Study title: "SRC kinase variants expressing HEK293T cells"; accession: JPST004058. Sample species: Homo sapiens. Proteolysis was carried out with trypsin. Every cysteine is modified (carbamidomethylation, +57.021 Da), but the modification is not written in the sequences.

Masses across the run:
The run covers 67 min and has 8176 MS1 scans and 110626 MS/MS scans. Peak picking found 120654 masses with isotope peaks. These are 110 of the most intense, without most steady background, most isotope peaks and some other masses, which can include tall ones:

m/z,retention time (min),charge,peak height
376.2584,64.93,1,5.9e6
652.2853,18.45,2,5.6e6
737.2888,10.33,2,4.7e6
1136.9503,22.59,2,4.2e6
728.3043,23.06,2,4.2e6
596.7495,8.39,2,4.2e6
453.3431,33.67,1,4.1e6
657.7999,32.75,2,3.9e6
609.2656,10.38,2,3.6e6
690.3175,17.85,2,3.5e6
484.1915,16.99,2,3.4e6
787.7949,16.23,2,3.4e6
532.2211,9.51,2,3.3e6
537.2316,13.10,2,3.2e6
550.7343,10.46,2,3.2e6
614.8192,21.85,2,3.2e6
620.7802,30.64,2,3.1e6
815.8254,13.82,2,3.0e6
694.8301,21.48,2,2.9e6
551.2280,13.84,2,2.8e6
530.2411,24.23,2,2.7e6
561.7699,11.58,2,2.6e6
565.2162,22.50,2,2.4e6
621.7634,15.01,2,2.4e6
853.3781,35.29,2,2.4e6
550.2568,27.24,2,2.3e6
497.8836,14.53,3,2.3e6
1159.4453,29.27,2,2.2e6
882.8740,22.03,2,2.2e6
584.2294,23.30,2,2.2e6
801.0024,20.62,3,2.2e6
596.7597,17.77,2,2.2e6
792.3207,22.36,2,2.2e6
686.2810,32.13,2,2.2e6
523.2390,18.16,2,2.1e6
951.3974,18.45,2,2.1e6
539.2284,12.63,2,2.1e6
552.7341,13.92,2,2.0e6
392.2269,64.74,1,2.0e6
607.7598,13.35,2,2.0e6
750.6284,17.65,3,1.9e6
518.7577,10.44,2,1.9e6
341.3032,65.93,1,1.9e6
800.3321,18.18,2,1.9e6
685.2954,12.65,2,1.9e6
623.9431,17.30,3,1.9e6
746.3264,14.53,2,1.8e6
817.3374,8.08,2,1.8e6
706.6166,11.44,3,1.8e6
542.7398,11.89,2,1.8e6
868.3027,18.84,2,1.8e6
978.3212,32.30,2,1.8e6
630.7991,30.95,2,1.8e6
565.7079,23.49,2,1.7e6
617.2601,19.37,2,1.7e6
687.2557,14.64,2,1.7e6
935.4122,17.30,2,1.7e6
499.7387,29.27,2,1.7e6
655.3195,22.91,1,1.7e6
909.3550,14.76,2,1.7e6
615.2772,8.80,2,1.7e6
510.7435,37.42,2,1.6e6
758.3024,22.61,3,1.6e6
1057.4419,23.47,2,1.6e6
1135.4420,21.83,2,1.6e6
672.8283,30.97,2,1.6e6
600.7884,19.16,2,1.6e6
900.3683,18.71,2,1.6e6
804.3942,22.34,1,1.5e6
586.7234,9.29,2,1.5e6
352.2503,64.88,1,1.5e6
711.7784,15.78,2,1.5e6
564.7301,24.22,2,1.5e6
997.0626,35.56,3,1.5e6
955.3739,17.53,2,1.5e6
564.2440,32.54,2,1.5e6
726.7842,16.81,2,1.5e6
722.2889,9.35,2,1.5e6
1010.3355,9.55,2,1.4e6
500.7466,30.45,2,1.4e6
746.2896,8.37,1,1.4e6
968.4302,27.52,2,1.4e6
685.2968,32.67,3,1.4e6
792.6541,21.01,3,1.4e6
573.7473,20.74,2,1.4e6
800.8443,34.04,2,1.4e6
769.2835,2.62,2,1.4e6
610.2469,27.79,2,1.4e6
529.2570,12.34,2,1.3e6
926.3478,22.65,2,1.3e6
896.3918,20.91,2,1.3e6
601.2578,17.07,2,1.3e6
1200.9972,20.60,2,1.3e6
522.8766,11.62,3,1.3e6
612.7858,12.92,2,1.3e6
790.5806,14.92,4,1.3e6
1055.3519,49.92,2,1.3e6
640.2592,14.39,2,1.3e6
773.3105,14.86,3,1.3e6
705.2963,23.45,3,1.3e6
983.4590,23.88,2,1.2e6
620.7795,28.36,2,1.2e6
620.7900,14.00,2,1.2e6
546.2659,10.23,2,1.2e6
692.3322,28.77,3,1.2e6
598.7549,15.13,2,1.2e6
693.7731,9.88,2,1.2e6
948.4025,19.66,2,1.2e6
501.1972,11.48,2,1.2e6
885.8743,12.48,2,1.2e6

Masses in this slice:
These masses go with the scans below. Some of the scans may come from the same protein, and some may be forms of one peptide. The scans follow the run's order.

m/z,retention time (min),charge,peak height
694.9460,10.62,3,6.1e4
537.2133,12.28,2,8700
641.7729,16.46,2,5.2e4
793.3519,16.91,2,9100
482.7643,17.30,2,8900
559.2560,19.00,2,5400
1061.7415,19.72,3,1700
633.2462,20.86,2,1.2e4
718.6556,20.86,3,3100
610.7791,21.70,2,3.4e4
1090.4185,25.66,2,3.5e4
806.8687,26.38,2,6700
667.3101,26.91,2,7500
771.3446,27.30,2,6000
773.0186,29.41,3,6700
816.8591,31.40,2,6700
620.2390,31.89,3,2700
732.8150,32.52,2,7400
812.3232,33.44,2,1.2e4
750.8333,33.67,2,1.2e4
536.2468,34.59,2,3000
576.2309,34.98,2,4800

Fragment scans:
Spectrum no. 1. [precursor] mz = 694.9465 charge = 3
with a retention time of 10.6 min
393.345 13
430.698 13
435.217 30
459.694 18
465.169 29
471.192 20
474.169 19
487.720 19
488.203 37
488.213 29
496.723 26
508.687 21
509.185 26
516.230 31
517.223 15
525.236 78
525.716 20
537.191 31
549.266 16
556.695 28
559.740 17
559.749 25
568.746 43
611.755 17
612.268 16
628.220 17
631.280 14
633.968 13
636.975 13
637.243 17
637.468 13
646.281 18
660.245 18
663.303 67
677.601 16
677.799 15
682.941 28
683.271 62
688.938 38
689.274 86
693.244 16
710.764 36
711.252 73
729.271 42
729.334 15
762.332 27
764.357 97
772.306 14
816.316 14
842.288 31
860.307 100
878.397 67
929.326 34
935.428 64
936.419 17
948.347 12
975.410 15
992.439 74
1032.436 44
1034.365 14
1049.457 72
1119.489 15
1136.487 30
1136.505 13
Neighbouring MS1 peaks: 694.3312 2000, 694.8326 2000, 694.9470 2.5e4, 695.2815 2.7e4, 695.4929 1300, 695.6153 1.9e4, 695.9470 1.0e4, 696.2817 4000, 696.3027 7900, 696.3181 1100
Peak annotations: 435.217 (y4); 549.266 (y5 +N); 663.303 (y6 +N); 764.357 (y7 +T); 878.397 (y8 +N); 935.428 (y9 +G); 992.439 (y10 +G); 496.723 (y10(2+)); 1049.457 (y11 +G); 525.236 (y11(2+)); 1136.487 (y12 +S); 568.746 (y12(2+)); 612.268 (y13(2+) +S); 677.799 (y14(2+) +M); 628.220 (b6); 729.271 (b7 +T); 860.307 (b8 +M); 474.169 (b9(2+) +S); 1034.365 (b10 +S); 660.245 (b14(2+)); 710.764 (b15(2+) +T); 646.281 (y6-NH3); 430.698 (y8-H2O(2+)); 459.694 (y9-NH3(2+)); 975.410 (y10-NH3); 487.720 (y10-H2O(2+)); 488.213 (y10-NH3(2+)); 1032.436 (y11-NH3); 516.230 (y11-H2O(2+)); 559.749 (y12-H2O(2+)); 631.280 (b7-H3PO4); 711.252 (b7-H2O); 762.332 (b8-H3PO4); 842.288 (b8-H2O); 929.326 (b9-H2O); 465.169 (b9-H2O(2+)); 508.687 (b10-H2O(2+)); 537.191 (b11-H2O(2+)); 525.716 (b12-H3PO4(2+)); 688.938 (p-H2O(3+)); 689.274 (p-NH3(3+)); 509.185 (b10-H2O(2+) isotope)
Top candidate: KMS(+79.97)GGSTMSSGGGNTNNSNSK
Confidence: likely, 80%
Also possible: KMSGGS(+79.97)TMSSGGGNTNNSNSK (long shot, 15%)
Source protein: LIM domain-binding protein 1 (LDB1, Q86U70)

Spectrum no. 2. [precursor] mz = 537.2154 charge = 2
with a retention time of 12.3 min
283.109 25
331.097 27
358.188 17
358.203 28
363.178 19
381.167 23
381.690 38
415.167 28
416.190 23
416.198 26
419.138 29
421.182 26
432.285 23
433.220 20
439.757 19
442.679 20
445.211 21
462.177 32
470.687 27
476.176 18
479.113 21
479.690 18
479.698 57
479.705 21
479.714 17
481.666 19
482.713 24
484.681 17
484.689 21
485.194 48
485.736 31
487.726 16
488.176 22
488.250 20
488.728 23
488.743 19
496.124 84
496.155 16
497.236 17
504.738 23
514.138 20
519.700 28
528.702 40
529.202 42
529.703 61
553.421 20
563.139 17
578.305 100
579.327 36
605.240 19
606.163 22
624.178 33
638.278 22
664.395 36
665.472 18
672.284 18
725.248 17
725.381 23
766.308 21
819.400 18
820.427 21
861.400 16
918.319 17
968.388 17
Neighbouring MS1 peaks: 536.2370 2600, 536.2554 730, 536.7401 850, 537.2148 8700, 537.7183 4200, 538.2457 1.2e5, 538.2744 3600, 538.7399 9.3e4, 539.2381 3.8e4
Peak annotations: 578.305 (y4); 358.188 (y5(2+) +H); 479.698 (y6(2+) +Y(+79.97)); 496.124 (b3 +DY(+79.97)H); 624.178 (b4 +Q); 433.220 (y3-NH3); 606.163 (b4-H2O); 528.702 (p-NH3(2+)); 529.202 (p-NH3(2+) isotope)
Top candidate: DY(+79.97)HQQFR
Confidence: near certain, 99%
Source protein: Conserved oligomeric Golgi complex subunit 4 (COG4, Q9H9E3) (or a close relative)

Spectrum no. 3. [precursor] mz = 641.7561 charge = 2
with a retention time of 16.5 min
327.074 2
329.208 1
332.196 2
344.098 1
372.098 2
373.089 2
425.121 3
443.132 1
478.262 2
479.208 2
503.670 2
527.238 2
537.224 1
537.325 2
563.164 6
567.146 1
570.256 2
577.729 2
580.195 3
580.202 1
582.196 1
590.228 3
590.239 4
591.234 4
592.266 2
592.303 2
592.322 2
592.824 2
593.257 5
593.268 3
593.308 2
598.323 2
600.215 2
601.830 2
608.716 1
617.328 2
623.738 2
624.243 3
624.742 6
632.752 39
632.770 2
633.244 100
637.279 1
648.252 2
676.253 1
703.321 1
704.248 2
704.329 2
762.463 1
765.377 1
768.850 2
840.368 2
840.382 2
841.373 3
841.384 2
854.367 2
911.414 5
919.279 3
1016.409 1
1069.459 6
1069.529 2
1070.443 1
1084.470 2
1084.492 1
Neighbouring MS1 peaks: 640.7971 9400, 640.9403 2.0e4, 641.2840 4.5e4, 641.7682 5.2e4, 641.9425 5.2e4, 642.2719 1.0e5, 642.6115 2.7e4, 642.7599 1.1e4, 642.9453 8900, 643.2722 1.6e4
Peak annotations: 590.239 (y4); 703.321 (y5 +I); 840.382 (y6 +H); 911.414 (y7 +A); 577.729 (y8(2+) +Y(+79.97)); 372.098 (b2 +QY(+79.97)); 443.132 (b3 +A); 580.195 (b4 +H); 425.121 (b3-H2O); 563.164 (b4-NH3); 676.253 (b5-NH3); 919.279 (b6-NH3); 344.098 (a2); 632.752 (p-H2O(2+)); 633.244 (p-NH3(2+)); 841.384 (y6 isotope)
Top candidate: QY(+79.97)AHIY(+79.97)ATR
Confidence: near certain, 99%
Source protein: DNA polymerase delta subunit 2 (POLD2, P49005)

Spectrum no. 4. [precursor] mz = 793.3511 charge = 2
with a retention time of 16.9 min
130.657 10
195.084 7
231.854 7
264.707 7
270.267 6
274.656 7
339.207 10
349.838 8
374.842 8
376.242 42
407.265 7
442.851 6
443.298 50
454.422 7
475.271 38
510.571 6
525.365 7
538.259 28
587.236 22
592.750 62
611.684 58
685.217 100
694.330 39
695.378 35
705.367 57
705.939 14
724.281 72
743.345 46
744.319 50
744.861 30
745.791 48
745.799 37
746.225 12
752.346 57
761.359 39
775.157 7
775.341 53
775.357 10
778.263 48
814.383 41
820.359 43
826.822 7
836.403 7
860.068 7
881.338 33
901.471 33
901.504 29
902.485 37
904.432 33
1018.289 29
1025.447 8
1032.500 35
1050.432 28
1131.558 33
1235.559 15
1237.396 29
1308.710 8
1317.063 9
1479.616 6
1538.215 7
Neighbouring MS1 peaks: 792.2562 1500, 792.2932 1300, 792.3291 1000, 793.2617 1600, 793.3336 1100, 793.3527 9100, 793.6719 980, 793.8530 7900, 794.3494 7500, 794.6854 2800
Peak annotations: 705.367 (y6); 901.471 (y8 +PV); 685.217 (b7); 881.338 (b9 +PV); 1235.559 (y12-CH4SO); 587.236 (b7-H3PO4)
Top candidate: SAQGS(+79.97)SSPVPSM(+15.99)VQK
Confidence: long shot, 25%
Also possible: S(+79.97)AQGSSSPVPSM(+15.99)VQK (long shot, 15%); SAQGSS(+79.97)SPVPSM(+15.99)VQK (long shot, 10%); SAQGSSS(+79.97)PVPSM(+15.99)VQK (long shot, 10%)
Source protein: Nuclear pore complex protein Nup214 (NUP214, P35658), if the peptide is right

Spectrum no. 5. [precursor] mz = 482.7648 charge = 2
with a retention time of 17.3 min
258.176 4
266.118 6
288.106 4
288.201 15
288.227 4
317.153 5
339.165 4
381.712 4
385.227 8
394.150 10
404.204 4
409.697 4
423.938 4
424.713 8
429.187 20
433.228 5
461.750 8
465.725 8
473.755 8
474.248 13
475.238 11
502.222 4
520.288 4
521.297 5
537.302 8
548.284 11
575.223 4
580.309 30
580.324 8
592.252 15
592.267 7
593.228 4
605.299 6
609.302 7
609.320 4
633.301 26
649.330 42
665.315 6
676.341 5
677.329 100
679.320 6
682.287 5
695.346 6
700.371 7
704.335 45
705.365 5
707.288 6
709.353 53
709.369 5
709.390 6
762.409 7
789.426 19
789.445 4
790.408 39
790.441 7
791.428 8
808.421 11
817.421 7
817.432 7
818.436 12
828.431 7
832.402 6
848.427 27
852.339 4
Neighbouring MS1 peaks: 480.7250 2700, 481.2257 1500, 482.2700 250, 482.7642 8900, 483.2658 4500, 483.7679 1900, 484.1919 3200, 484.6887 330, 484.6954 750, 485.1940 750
Peak annotations: 288.201 (y2 +LR); 580.309 (y4 +YE); 709.353 (y5 +E); 433.228 (y6(2+) +R); 548.284 (b4); 677.329 (b5 +E); 339.165 (b5(2+)); 790.408 (b6 +L); 848.427 (y6-NH3); 424.713 (y6-NH3(2+)); 520.288 (a4); 649.330 (a5); 762.409 (a6); 473.755 (p-H2O(2+)); 474.248 (p-NH3(2+))
Top candidate: VREYELR
Confidence: very likely, 95%
Source protein: Large ribosomal subunit protein uL5 (RPL11, P62913)

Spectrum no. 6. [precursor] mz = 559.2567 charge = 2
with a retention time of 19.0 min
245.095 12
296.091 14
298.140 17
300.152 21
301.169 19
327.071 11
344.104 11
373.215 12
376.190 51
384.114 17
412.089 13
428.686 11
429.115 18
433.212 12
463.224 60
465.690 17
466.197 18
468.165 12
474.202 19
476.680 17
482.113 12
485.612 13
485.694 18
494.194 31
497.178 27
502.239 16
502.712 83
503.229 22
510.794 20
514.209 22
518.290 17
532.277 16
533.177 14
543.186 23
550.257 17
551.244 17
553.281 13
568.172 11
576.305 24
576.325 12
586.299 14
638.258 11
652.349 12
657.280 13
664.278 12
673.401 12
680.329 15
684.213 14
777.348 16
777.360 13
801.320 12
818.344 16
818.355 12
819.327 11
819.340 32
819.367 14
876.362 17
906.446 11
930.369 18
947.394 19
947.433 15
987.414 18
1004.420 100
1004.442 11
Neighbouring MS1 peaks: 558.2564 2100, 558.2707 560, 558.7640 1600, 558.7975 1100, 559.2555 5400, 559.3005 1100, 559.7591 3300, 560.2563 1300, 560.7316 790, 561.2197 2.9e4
Peak annotations: 376.190 (y3 +SNR); 463.224 (y4 +S); 576.305 (y5 +L); 819.340 (y6 +Y(+79.97)); 947.394 (y7 +Q); 474.202 (y7(2+)); 1004.420 (y8 +G); 502.712 (y8(2+)); 801.320 (y6-H2O); 930.369 (y7-NH3); 465.690 (y7-NH3(2+)); 494.194 (y8-NH3(2+)); 638.258 (b5-NH3); 550.257 (p-H2O(2+)); 429.115 (int GQY(+79.97))
Top candidate: IGQY(+79.97)LSSNR
Confidence: near certain, 99%
Source protein: Neurofibromin (NF1, P21359)

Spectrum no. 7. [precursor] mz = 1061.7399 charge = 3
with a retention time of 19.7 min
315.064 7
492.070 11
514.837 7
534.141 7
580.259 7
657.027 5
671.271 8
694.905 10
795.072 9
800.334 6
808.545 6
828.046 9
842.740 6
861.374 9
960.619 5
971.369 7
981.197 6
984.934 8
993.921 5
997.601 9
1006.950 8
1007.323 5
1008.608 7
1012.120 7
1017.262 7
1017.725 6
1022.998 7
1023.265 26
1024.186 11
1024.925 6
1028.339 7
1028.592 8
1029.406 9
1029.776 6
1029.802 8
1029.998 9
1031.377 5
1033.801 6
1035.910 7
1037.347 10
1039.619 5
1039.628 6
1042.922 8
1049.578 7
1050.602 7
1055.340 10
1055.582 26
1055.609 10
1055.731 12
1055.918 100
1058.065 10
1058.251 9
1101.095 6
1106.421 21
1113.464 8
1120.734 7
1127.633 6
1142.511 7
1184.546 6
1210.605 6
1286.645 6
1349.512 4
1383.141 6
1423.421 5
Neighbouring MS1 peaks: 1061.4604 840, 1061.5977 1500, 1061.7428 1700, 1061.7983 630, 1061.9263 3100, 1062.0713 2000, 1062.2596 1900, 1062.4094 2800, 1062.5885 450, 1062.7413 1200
Peak annotations: none made
Top candidate: unknown

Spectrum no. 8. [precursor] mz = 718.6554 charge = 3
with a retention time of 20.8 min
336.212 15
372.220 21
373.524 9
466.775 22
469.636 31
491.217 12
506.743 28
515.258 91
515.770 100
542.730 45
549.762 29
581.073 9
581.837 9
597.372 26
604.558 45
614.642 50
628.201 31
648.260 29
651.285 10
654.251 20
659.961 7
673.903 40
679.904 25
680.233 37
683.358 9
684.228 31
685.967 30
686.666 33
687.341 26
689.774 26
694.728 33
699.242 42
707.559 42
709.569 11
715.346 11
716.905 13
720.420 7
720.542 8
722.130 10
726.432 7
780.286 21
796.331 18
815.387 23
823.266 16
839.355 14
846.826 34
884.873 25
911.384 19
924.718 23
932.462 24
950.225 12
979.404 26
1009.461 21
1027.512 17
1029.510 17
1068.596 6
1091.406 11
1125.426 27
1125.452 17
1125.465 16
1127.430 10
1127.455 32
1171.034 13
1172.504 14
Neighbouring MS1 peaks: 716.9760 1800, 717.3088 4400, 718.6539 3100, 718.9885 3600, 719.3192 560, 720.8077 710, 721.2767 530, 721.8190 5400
Peak annotations: 372.220 (y4); 597.372 (y6 +PK); 932.462 (y9 +PAS(+79.97)); 1029.510 (y10 +P); 515.258 (y10(2+)); 815.387 (y16(2+)); 654.251 (b5); 1125.452 (b10); 506.743 (y10-NH3(2+)); 651.285 (b12-H2O(2+))
Top candidate: KQS(+79.97)TEGDALDPPAS(+79.97)PKPAGK
Confidence: likely, 70%
Also possible: KQST(+79.97)EGDALDPPAS(+79.97)PKPAGK (long shot, 20%)
Source protein: AT-rich interactive domain-containing protein 5A (ARID5A, Q03989)

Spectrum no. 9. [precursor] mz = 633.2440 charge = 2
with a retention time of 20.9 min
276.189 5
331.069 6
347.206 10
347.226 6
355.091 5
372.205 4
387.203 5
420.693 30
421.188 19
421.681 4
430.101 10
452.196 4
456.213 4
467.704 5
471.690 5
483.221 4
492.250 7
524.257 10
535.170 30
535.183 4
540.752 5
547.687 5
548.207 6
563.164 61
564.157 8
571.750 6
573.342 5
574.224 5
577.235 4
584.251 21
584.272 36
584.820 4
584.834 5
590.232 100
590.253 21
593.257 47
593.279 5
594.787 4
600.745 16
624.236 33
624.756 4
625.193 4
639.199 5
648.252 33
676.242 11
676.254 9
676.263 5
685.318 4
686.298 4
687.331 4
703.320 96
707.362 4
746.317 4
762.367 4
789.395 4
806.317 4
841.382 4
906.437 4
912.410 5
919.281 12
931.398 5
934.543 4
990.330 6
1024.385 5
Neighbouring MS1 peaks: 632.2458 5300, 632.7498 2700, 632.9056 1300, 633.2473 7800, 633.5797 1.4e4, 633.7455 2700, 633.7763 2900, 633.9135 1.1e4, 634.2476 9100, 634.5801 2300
Compared with scan 3, this peptide measures about 17.02 Da lighter. Shared peaks include scan 3's y4 and y5. Moved by the same mass: that scan's b4 to 563.164.
Peak annotations: 347.206 (y3 +ATR); 590.232 (y4 +Y(+79.97)); 703.320 (y5 +I); 420.693 (y6(2+) +H); 456.213 (y7(2+) +A); 563.164 (b4); 676.254 (b5 +I); 919.281 (b6 +Y(+79.97)); 990.330 (b7 +A); 686.298 (y5-NH3); 535.170 (a4); 648.252 (a5); 584.251 (p-H3PO4(2+)); 624.236 (p-H2O(2+))
Top candidate: (-17.03)-QY(+79.97)AHIY(+79.97)ATR
Confidence: near certain, 99%
Source protein: DNA polymerase delta subunit 2 (POLD2, P49005)

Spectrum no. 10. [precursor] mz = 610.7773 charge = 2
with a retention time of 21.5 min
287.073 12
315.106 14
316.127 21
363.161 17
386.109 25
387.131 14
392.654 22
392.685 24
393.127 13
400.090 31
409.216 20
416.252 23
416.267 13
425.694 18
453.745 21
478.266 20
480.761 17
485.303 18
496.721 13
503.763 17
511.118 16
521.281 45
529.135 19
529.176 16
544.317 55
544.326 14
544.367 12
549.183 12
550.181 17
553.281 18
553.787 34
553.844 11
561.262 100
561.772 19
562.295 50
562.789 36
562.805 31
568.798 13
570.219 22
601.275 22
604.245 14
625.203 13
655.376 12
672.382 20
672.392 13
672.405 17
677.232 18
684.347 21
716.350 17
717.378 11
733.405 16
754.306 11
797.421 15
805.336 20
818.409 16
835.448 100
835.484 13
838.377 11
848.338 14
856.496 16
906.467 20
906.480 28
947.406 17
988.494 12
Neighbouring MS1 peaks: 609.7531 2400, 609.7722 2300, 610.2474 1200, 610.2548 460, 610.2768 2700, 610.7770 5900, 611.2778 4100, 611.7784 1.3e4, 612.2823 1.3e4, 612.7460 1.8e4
Peak annotations: 416.267 (y3 +LQR); 544.317 (y4 +Q); 672.382 (y5 +Q); 835.448 (y6 +Y); 906.480 (y7 +A); 453.745 (y7(2+)); 386.109 (b3 +Y(+79.97)AA); 549.183 (b4 +Y); 677.232 (b5 +Q); 818.409 (y6-NH3); 287.073 (a2)
Top candidate: Y(+79.97)AAYQQLQR
Confidence: near certain, 99%
Source protein: Sulfiredoxin-1 (SRXN1, Q9BYN0)

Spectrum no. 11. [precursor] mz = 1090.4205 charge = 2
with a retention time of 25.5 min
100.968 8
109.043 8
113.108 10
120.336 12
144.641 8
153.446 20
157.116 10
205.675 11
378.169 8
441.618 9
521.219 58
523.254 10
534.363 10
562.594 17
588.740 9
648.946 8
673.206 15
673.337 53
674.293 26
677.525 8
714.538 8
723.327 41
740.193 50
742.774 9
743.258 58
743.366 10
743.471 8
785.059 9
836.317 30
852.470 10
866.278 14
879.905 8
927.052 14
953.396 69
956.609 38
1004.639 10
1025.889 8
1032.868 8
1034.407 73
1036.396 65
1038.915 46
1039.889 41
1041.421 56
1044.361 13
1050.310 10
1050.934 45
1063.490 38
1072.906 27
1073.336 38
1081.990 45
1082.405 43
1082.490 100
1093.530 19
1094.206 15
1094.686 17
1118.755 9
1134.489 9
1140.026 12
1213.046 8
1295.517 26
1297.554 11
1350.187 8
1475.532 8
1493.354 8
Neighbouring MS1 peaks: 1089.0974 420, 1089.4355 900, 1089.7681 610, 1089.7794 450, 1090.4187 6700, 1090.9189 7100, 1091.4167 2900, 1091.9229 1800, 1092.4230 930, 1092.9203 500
Peak annotations: none made
Top candidate: no confident match

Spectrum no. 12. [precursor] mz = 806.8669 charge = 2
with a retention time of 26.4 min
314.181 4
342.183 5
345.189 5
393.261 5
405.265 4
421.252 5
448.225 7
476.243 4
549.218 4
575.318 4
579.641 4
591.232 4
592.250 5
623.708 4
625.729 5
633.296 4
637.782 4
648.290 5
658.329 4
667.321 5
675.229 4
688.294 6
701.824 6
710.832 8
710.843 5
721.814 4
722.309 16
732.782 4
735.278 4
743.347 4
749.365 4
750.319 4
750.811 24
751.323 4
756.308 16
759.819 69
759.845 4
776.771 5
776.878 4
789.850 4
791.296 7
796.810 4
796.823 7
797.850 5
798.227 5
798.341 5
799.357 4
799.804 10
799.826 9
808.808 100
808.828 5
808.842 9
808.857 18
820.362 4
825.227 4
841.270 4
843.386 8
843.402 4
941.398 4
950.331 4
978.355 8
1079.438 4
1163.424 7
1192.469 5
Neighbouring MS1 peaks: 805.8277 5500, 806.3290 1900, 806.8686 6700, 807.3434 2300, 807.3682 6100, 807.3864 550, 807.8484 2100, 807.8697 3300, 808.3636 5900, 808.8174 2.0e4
Peak annotations: 950.331 (y7); 1192.469 (y9 +LE); 721.814 (y11(2+) +HI); 750.319 (y12(2+) +G); 421.252 (b4); 393.261 (a4); 797.850 (p-H2O(2+)); 798.341 (p-NH3(2+))
Top candidate: LGHILEY(+79.97)NTETDK
Confidence: likely, 80%
Also possible: LGHILEYNT(+79.97)ETDK (long shot, 5%); LGHILEYNTET(+79.97)DK (long shot, 5%)
Source protein: Kelch-like protein 7 (KLHL7, Q8IXQ5)

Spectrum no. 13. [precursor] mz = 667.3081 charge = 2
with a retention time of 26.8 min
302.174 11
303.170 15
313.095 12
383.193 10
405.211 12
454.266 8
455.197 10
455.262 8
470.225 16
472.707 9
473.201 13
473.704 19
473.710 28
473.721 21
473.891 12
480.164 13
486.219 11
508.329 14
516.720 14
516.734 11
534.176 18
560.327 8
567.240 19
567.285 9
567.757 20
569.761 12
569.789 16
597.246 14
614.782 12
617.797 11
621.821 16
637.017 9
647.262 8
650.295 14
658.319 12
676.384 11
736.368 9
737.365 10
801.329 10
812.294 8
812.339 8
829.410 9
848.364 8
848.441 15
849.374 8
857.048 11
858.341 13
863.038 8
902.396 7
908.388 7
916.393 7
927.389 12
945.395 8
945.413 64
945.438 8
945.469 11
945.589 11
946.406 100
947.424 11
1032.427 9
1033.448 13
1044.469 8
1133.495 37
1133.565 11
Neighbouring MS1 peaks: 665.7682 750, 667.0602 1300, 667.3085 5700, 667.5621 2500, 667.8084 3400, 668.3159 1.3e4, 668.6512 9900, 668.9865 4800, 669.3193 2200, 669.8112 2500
Peak annotations: 848.364 (y6); 945.413 (y7 +P); 473.201 (y7(2+)); 1032.427 (y8 +S); 516.720 (y8(2+)); 1133.495 (y9 +T); 567.240 (y9(2+)); 302.174 (b3 +SIT); 1044.469 (b9); 927.389 (y7-H2O); 614.782 (y10-H2O(2+)); 849.374 (y6 isotope)
Top candidate: SITSPTTLY(+79.97)DR
Confidence: near certain, 99%
Source protein: Retinoblastoma-like protein 2 (RBL2, Q08999)

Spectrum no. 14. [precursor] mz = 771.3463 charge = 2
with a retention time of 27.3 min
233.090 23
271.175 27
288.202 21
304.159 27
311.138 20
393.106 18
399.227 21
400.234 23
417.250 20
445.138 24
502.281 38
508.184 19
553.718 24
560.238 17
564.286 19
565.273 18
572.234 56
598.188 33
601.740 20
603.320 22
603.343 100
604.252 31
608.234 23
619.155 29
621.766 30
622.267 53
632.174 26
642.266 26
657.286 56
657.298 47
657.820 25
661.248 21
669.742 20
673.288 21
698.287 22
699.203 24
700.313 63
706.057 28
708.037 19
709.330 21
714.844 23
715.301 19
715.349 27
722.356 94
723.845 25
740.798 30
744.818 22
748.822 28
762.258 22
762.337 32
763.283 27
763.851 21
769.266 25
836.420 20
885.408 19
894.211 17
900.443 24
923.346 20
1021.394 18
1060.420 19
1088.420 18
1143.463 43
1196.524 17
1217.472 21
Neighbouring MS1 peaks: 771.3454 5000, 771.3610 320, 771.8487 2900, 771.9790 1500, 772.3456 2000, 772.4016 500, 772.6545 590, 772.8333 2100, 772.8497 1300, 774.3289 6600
Peak annotations: 288.202 (y2 +LR); 417.250 (y3 +E); 603.343 (y5 +SV); 900.443 (y7 +CH); 1143.463 (y8 +Y(+79.97)); 572.234 (y8(2+)); 621.766 (y9(2+) +V); 657.286 (y10(2+) +A); 399.227 (b4); 271.175 (y2-NH3); 722.356 (p-H3PO4(2+)); 762.337 (p-H2O(2+))
Top candidate: IDAVY(+79.97)CHSVELR
Confidence: near certain, 99%
Source protein: Neurofibromin (NF1, P21359)

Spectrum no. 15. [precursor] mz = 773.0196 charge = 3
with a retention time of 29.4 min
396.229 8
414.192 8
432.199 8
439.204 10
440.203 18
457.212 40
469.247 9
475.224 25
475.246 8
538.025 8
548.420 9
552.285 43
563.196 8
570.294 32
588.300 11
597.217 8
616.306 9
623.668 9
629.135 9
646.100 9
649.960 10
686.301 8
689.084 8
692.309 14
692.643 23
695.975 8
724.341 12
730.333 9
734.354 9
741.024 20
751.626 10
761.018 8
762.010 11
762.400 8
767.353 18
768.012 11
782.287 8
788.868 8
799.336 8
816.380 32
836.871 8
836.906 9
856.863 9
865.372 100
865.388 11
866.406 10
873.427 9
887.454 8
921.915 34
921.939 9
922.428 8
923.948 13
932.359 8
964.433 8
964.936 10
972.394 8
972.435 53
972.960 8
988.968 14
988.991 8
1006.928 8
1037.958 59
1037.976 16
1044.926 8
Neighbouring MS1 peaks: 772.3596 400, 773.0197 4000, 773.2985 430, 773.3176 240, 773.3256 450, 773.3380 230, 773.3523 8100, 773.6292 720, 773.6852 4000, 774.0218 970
Peak annotations: 799.336 (y6); 836.871 (y14(2+)); 865.372 (y15(2+) +G); 921.915 (y16(2+) +L); 972.435 (y17(2+) +T); 1037.958 (y18(2+) +M); 692.309 (y18(3+)); 475.224 (b4); 588.300 (b5 +L); 887.454 (y8-H3PO4); 816.380 (y15-H3PO4(2+)); 856.863 (y15-NH3(2+)); 988.968 (y18-H3PO4(2+)); 457.212 (b4-H2O); 570.294 (b5-H2O); 767.353 (p-NH3(3+)); 692.643 (y18(3+) isotope)
Top candidate: EIMTLGQENQTSSVS(+79.97)DDRVK
Confidence: likely, 80%
Also possible: EIMTLGQENQTSS(+79.97)VSDDRVK (long shot, 10%)
Source protein: Sentrin-specific protease 5 (SENP5, Q96HI0)

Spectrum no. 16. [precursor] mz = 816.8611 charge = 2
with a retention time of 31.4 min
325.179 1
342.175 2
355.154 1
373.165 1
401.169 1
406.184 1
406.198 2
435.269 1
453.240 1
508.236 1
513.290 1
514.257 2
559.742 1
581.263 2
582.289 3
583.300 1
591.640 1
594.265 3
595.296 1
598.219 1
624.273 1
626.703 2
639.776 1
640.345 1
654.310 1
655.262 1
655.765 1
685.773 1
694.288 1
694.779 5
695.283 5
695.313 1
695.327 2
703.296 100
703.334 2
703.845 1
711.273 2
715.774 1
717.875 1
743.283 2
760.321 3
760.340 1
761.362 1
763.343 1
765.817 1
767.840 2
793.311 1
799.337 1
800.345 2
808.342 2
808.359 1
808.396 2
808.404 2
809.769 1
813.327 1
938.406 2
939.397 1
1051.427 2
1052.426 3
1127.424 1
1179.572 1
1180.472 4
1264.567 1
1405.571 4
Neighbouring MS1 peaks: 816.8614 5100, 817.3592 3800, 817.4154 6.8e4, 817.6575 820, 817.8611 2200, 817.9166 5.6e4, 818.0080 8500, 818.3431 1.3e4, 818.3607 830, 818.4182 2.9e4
Peak annotations: 406.184 (y3 +ACR); 594.265 (y5 +ST); 695.313 (y6 +T); 808.396 (y7 +L); 1051.427 (y8 +Y(+79.97)); 1180.472 (y9 +E); 1405.571 (y11 +PQ); 703.296 (y11(2+)); 760.321 (y12(2+) +N); 453.240 (b4); 582.289 (b5 +E); 938.406 (b7 +Y(+79.97)L); 694.288 (y11-H2O(2+)); 694.779 (y11-NH3(2+)); 808.342 (p-NH3(2+)); 711.273 (int PQEY(+79.97)L); 695.283 (y11-NH3(2+) isotope)
Top candidate: LNPQEY(+79.97)LTSTACR
Confidence: near certain, 99%
Source protein: SWI/SNF complex subunit SMARCC1 (SMARCC1, Q92922) (or a close relative)

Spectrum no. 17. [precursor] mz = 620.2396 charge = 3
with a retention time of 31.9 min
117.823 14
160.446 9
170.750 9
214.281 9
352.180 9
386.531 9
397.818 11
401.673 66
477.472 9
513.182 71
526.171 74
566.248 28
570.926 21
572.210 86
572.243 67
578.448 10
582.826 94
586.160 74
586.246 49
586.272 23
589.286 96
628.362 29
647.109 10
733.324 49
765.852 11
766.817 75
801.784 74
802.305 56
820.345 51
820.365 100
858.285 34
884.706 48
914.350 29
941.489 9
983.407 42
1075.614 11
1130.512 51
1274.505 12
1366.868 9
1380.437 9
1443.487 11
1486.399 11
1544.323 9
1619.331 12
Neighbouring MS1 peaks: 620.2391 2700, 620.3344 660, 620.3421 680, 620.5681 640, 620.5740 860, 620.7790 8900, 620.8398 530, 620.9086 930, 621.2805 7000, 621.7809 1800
Peak annotations: 586.246 (y5); 820.345 (y7 +SF); 983.407 (y8 +Y); 801.784 (y13(2+)); 401.673 (y7-H2O(2+))
Top candidate: GAQGGDY(+79.97)FYSFGGCHR
Confidence: very likely, 90%
Source protein: Sulfiredoxin-1 (SRXN1, Q9BYN0)

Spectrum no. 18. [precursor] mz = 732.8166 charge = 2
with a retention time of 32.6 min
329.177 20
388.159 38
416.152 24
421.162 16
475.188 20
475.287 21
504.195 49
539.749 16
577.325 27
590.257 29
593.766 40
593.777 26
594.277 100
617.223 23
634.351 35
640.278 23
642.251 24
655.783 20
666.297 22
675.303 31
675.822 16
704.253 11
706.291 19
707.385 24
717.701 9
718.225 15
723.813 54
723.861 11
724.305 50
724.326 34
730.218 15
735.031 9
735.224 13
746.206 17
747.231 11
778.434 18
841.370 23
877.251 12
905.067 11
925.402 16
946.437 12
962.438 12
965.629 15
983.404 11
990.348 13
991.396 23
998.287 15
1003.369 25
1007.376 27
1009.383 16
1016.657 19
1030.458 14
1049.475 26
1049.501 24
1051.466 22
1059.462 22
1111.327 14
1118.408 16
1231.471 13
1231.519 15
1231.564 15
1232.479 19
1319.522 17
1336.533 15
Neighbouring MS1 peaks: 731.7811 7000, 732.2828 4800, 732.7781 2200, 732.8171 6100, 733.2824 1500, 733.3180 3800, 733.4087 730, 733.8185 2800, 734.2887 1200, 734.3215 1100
Peak annotations: 475.287 (y4); 962.438 (y7 +Y(+79.97)ML); 1049.475 (y8 +S); 593.766 (y9(2+) +H); 675.303 (y10(2+) +Y); 416.152 (b3 +DYH); 746.206 (b5 +SY(+79.97)); 877.251 (b6 +M); 990.348 (b7 +L); 1118.408 (b8 +Q); 1231.471 (b9 +I); 666.297 (y10-H2O(2+)); 388.159 (a3); 718.225 (a5); 723.813 (p-H2O(2+)); 724.305 (p-NH3(2+)); 1232.479 (b9 isotope)
Top candidate: DYHSY(+79.97)MLQISK
Confidence: near certain, 99%
Source protein: STAGA complex 65 subunit gamma (SUPT7L, O94864)

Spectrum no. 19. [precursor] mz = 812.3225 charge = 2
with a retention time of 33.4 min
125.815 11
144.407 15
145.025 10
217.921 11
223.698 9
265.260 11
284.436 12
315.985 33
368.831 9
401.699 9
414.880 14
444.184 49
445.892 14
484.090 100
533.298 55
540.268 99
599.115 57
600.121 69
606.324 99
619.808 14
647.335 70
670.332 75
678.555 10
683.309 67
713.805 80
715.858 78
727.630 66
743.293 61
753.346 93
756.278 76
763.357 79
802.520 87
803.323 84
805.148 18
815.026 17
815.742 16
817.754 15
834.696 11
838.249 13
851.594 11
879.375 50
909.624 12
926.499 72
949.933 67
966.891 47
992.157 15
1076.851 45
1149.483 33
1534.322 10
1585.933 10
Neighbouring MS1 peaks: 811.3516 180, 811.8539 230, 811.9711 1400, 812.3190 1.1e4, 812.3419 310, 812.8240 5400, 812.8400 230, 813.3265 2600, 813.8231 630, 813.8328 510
Peak annotations: none made
Top candidate: unidentified

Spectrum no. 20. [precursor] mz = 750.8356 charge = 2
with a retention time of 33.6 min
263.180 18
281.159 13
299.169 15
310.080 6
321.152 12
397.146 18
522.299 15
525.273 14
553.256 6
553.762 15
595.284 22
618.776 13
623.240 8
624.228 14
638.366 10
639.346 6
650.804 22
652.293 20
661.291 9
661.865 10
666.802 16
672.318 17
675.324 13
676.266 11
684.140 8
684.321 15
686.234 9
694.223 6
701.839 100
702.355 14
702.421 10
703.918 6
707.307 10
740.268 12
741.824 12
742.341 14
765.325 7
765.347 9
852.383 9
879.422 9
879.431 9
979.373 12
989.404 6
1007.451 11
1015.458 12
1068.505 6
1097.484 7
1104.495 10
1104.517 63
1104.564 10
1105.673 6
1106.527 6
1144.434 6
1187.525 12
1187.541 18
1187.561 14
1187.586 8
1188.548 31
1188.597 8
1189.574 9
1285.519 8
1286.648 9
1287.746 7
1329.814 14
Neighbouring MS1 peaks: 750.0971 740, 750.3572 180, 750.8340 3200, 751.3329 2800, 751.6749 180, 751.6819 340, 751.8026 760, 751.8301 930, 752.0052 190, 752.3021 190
Peak annotations: 522.299 (y4); 765.325 (y5 +Y(+79.97)); 1007.451 (y7 +EI); 1104.517 (y8 +P); 1285.519 (y9 +T(+79.97)); 707.307 (y10(2+) +K); 397.146 (b3 +SKT(+79.97)); 623.240 (b5 +PE); 321.152 (y2-NH3); 1187.541 (y9-H3PO4); 299.169 (b3-H3PO4); 701.839 (p-H3PO4(2+)); 741.824 (p-H2O(2+))
Top candidate: SKT(+79.97)PEIY(+79.97)LAYR
Confidence: very likely, 95%
Source protein: SWI/SNF complex subunit SMARCC1 (SMARCC1, Q92922) (or a close relative)

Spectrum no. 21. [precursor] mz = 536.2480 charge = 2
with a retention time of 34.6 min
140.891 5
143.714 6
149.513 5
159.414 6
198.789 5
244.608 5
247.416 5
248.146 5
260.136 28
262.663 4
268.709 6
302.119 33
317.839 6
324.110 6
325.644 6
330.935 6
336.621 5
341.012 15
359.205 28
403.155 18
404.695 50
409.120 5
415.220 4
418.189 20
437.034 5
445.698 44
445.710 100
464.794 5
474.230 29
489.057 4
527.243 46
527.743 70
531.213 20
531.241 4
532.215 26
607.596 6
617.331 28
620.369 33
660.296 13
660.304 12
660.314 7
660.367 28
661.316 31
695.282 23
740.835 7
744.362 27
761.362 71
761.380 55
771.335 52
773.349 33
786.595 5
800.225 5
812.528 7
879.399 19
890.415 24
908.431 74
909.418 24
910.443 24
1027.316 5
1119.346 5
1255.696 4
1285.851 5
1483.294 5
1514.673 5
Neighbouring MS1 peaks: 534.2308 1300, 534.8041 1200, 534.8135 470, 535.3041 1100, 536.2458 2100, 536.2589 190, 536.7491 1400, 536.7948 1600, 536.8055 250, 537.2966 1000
Peak annotations: 359.205 (y3 +PSR); 474.230 (y4 +D); 660.314 (y5 +W); 761.362 (y6 +T); 908.431 (y7 +F); 890.415 (y7-H2O); 445.710 (y7-H2O(2+)); 695.282 (b5-H2O); 527.243 (p-H2O(2+)); 527.743 (p-NH3(2+))
Top candidate: YFTWDPSR
Confidence: near certain, 99%
Source protein: Neutral alpha-glucosidase AB (GANAB, Q14697)

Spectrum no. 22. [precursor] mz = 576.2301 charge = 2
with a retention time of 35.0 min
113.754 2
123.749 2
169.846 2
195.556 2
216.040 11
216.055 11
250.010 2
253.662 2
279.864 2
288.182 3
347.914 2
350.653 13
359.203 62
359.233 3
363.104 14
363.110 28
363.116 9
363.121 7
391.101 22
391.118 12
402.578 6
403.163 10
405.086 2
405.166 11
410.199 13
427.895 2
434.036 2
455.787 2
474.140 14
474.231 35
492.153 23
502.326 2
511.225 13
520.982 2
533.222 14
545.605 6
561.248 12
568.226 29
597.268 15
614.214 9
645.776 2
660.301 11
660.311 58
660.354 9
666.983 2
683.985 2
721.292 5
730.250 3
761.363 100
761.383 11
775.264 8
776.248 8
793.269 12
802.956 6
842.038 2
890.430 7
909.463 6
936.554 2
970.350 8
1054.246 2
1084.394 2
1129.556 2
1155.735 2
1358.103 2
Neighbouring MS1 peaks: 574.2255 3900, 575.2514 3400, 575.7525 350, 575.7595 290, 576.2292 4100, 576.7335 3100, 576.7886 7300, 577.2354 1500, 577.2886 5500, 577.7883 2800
Compared with scan 21, the neutral mass is about 79.96 Da heavier. Recurring here: scan 21's y3, y4, y5 and y6.
Peak annotations: 359.203 (y3 +PSR); 474.231 (y4 +D); 660.311 (y5 +W); 761.363 (y6 +T); 391.101 (b2 +Y(+79.97)F); 492.153 (b3 +T); 793.269 (b5 +WD); 890.430 (y7-H2O); 474.140 (b3-H2O); 775.264 (b5-H2O); 216.040 (a1); 363.110 (a2); 403.163 (int TWD)
Top candidate: Y(+79.97)FTWDPSR
Confidence: near certain, 99%
Source protein: Neutral alpha-glucosidase AB (GANAB, Q14697)

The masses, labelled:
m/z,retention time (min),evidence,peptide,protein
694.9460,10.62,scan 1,KMS(+79.97)GGSTMSSGGGNTNNSNSK (site uncertain),LDB1
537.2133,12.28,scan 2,DY(+79.97)HQQFR,COG4 (or a close relative)
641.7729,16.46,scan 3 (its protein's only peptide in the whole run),QY(+79.97)AHIY(+79.97)ATR,POLD2 (rests on one peptide)
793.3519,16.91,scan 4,SAQGS(+79.97)SSPVPSM(+15.99)VQK (only a guess),"NUP214, if the peptide is right"
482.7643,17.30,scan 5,VREYELR,RPL11
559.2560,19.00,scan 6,IGQY(+79.97)LSSNR,NF1
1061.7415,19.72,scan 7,unlabelled,-
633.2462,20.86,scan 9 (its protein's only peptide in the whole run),(-17.03)-QY(+79.97)AHIY(+79.97)ATR,POLD2 (rests on one peptide)
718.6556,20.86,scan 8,KQS(+79.97)TEGDALDPPAS(+79.97)PKPAGK (site uncertain),ARID5A
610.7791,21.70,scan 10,Y(+79.97)AAYQQLQR,SRXN1
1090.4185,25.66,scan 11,unlabelled,-
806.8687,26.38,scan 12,LGHILEY(+79.97)NTETDK (site uncertain),KLHL7
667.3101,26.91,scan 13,SITSPTTLY(+79.97)DR,RBL2
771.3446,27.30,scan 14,IDAVY(+79.97)CHSVELR,NF1
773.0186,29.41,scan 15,EIMTLGQENQTSSVS(+79.97)DDRVK (site uncertain),SENP5
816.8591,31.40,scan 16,LNPQEY(+79.97)LTSTACR,SMARCC1 (or a close relative)
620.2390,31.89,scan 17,GAQGGDY(+79.97)FYSFGGCHR,SRXN1
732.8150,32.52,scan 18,DYHSY(+79.97)MLQISK,SUPT7L
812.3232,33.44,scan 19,unlabelled,-
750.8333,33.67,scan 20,SKT(+79.97)PEIY(+79.97)LAYR,SMARCC1 (or a close relative)
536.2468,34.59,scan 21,YFTWDPSR,GANAB
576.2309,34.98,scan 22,Y(+79.97)FTWDPSR,GANAB

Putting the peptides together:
- Scans 6 and 14: 2 peptides of Neurofibromin (NF1, P21359). These scans cover residues 429-440 and 1518-1526 of its 2839 residues.
- Scans 10 and 17: 2 peptides of Sulfiredoxin-1 (SRXN1, Q9BYN0). These scans cover residues 86-110 of its 137 residues.
- Scans 16 and 20: 2 peptides of SWI/SNF complex subunit SMARCC1 (SMARCC1, Q92922). These scans cover residues 481-491 and 500-512 of its 1105 residues. Each could also come from a close relative.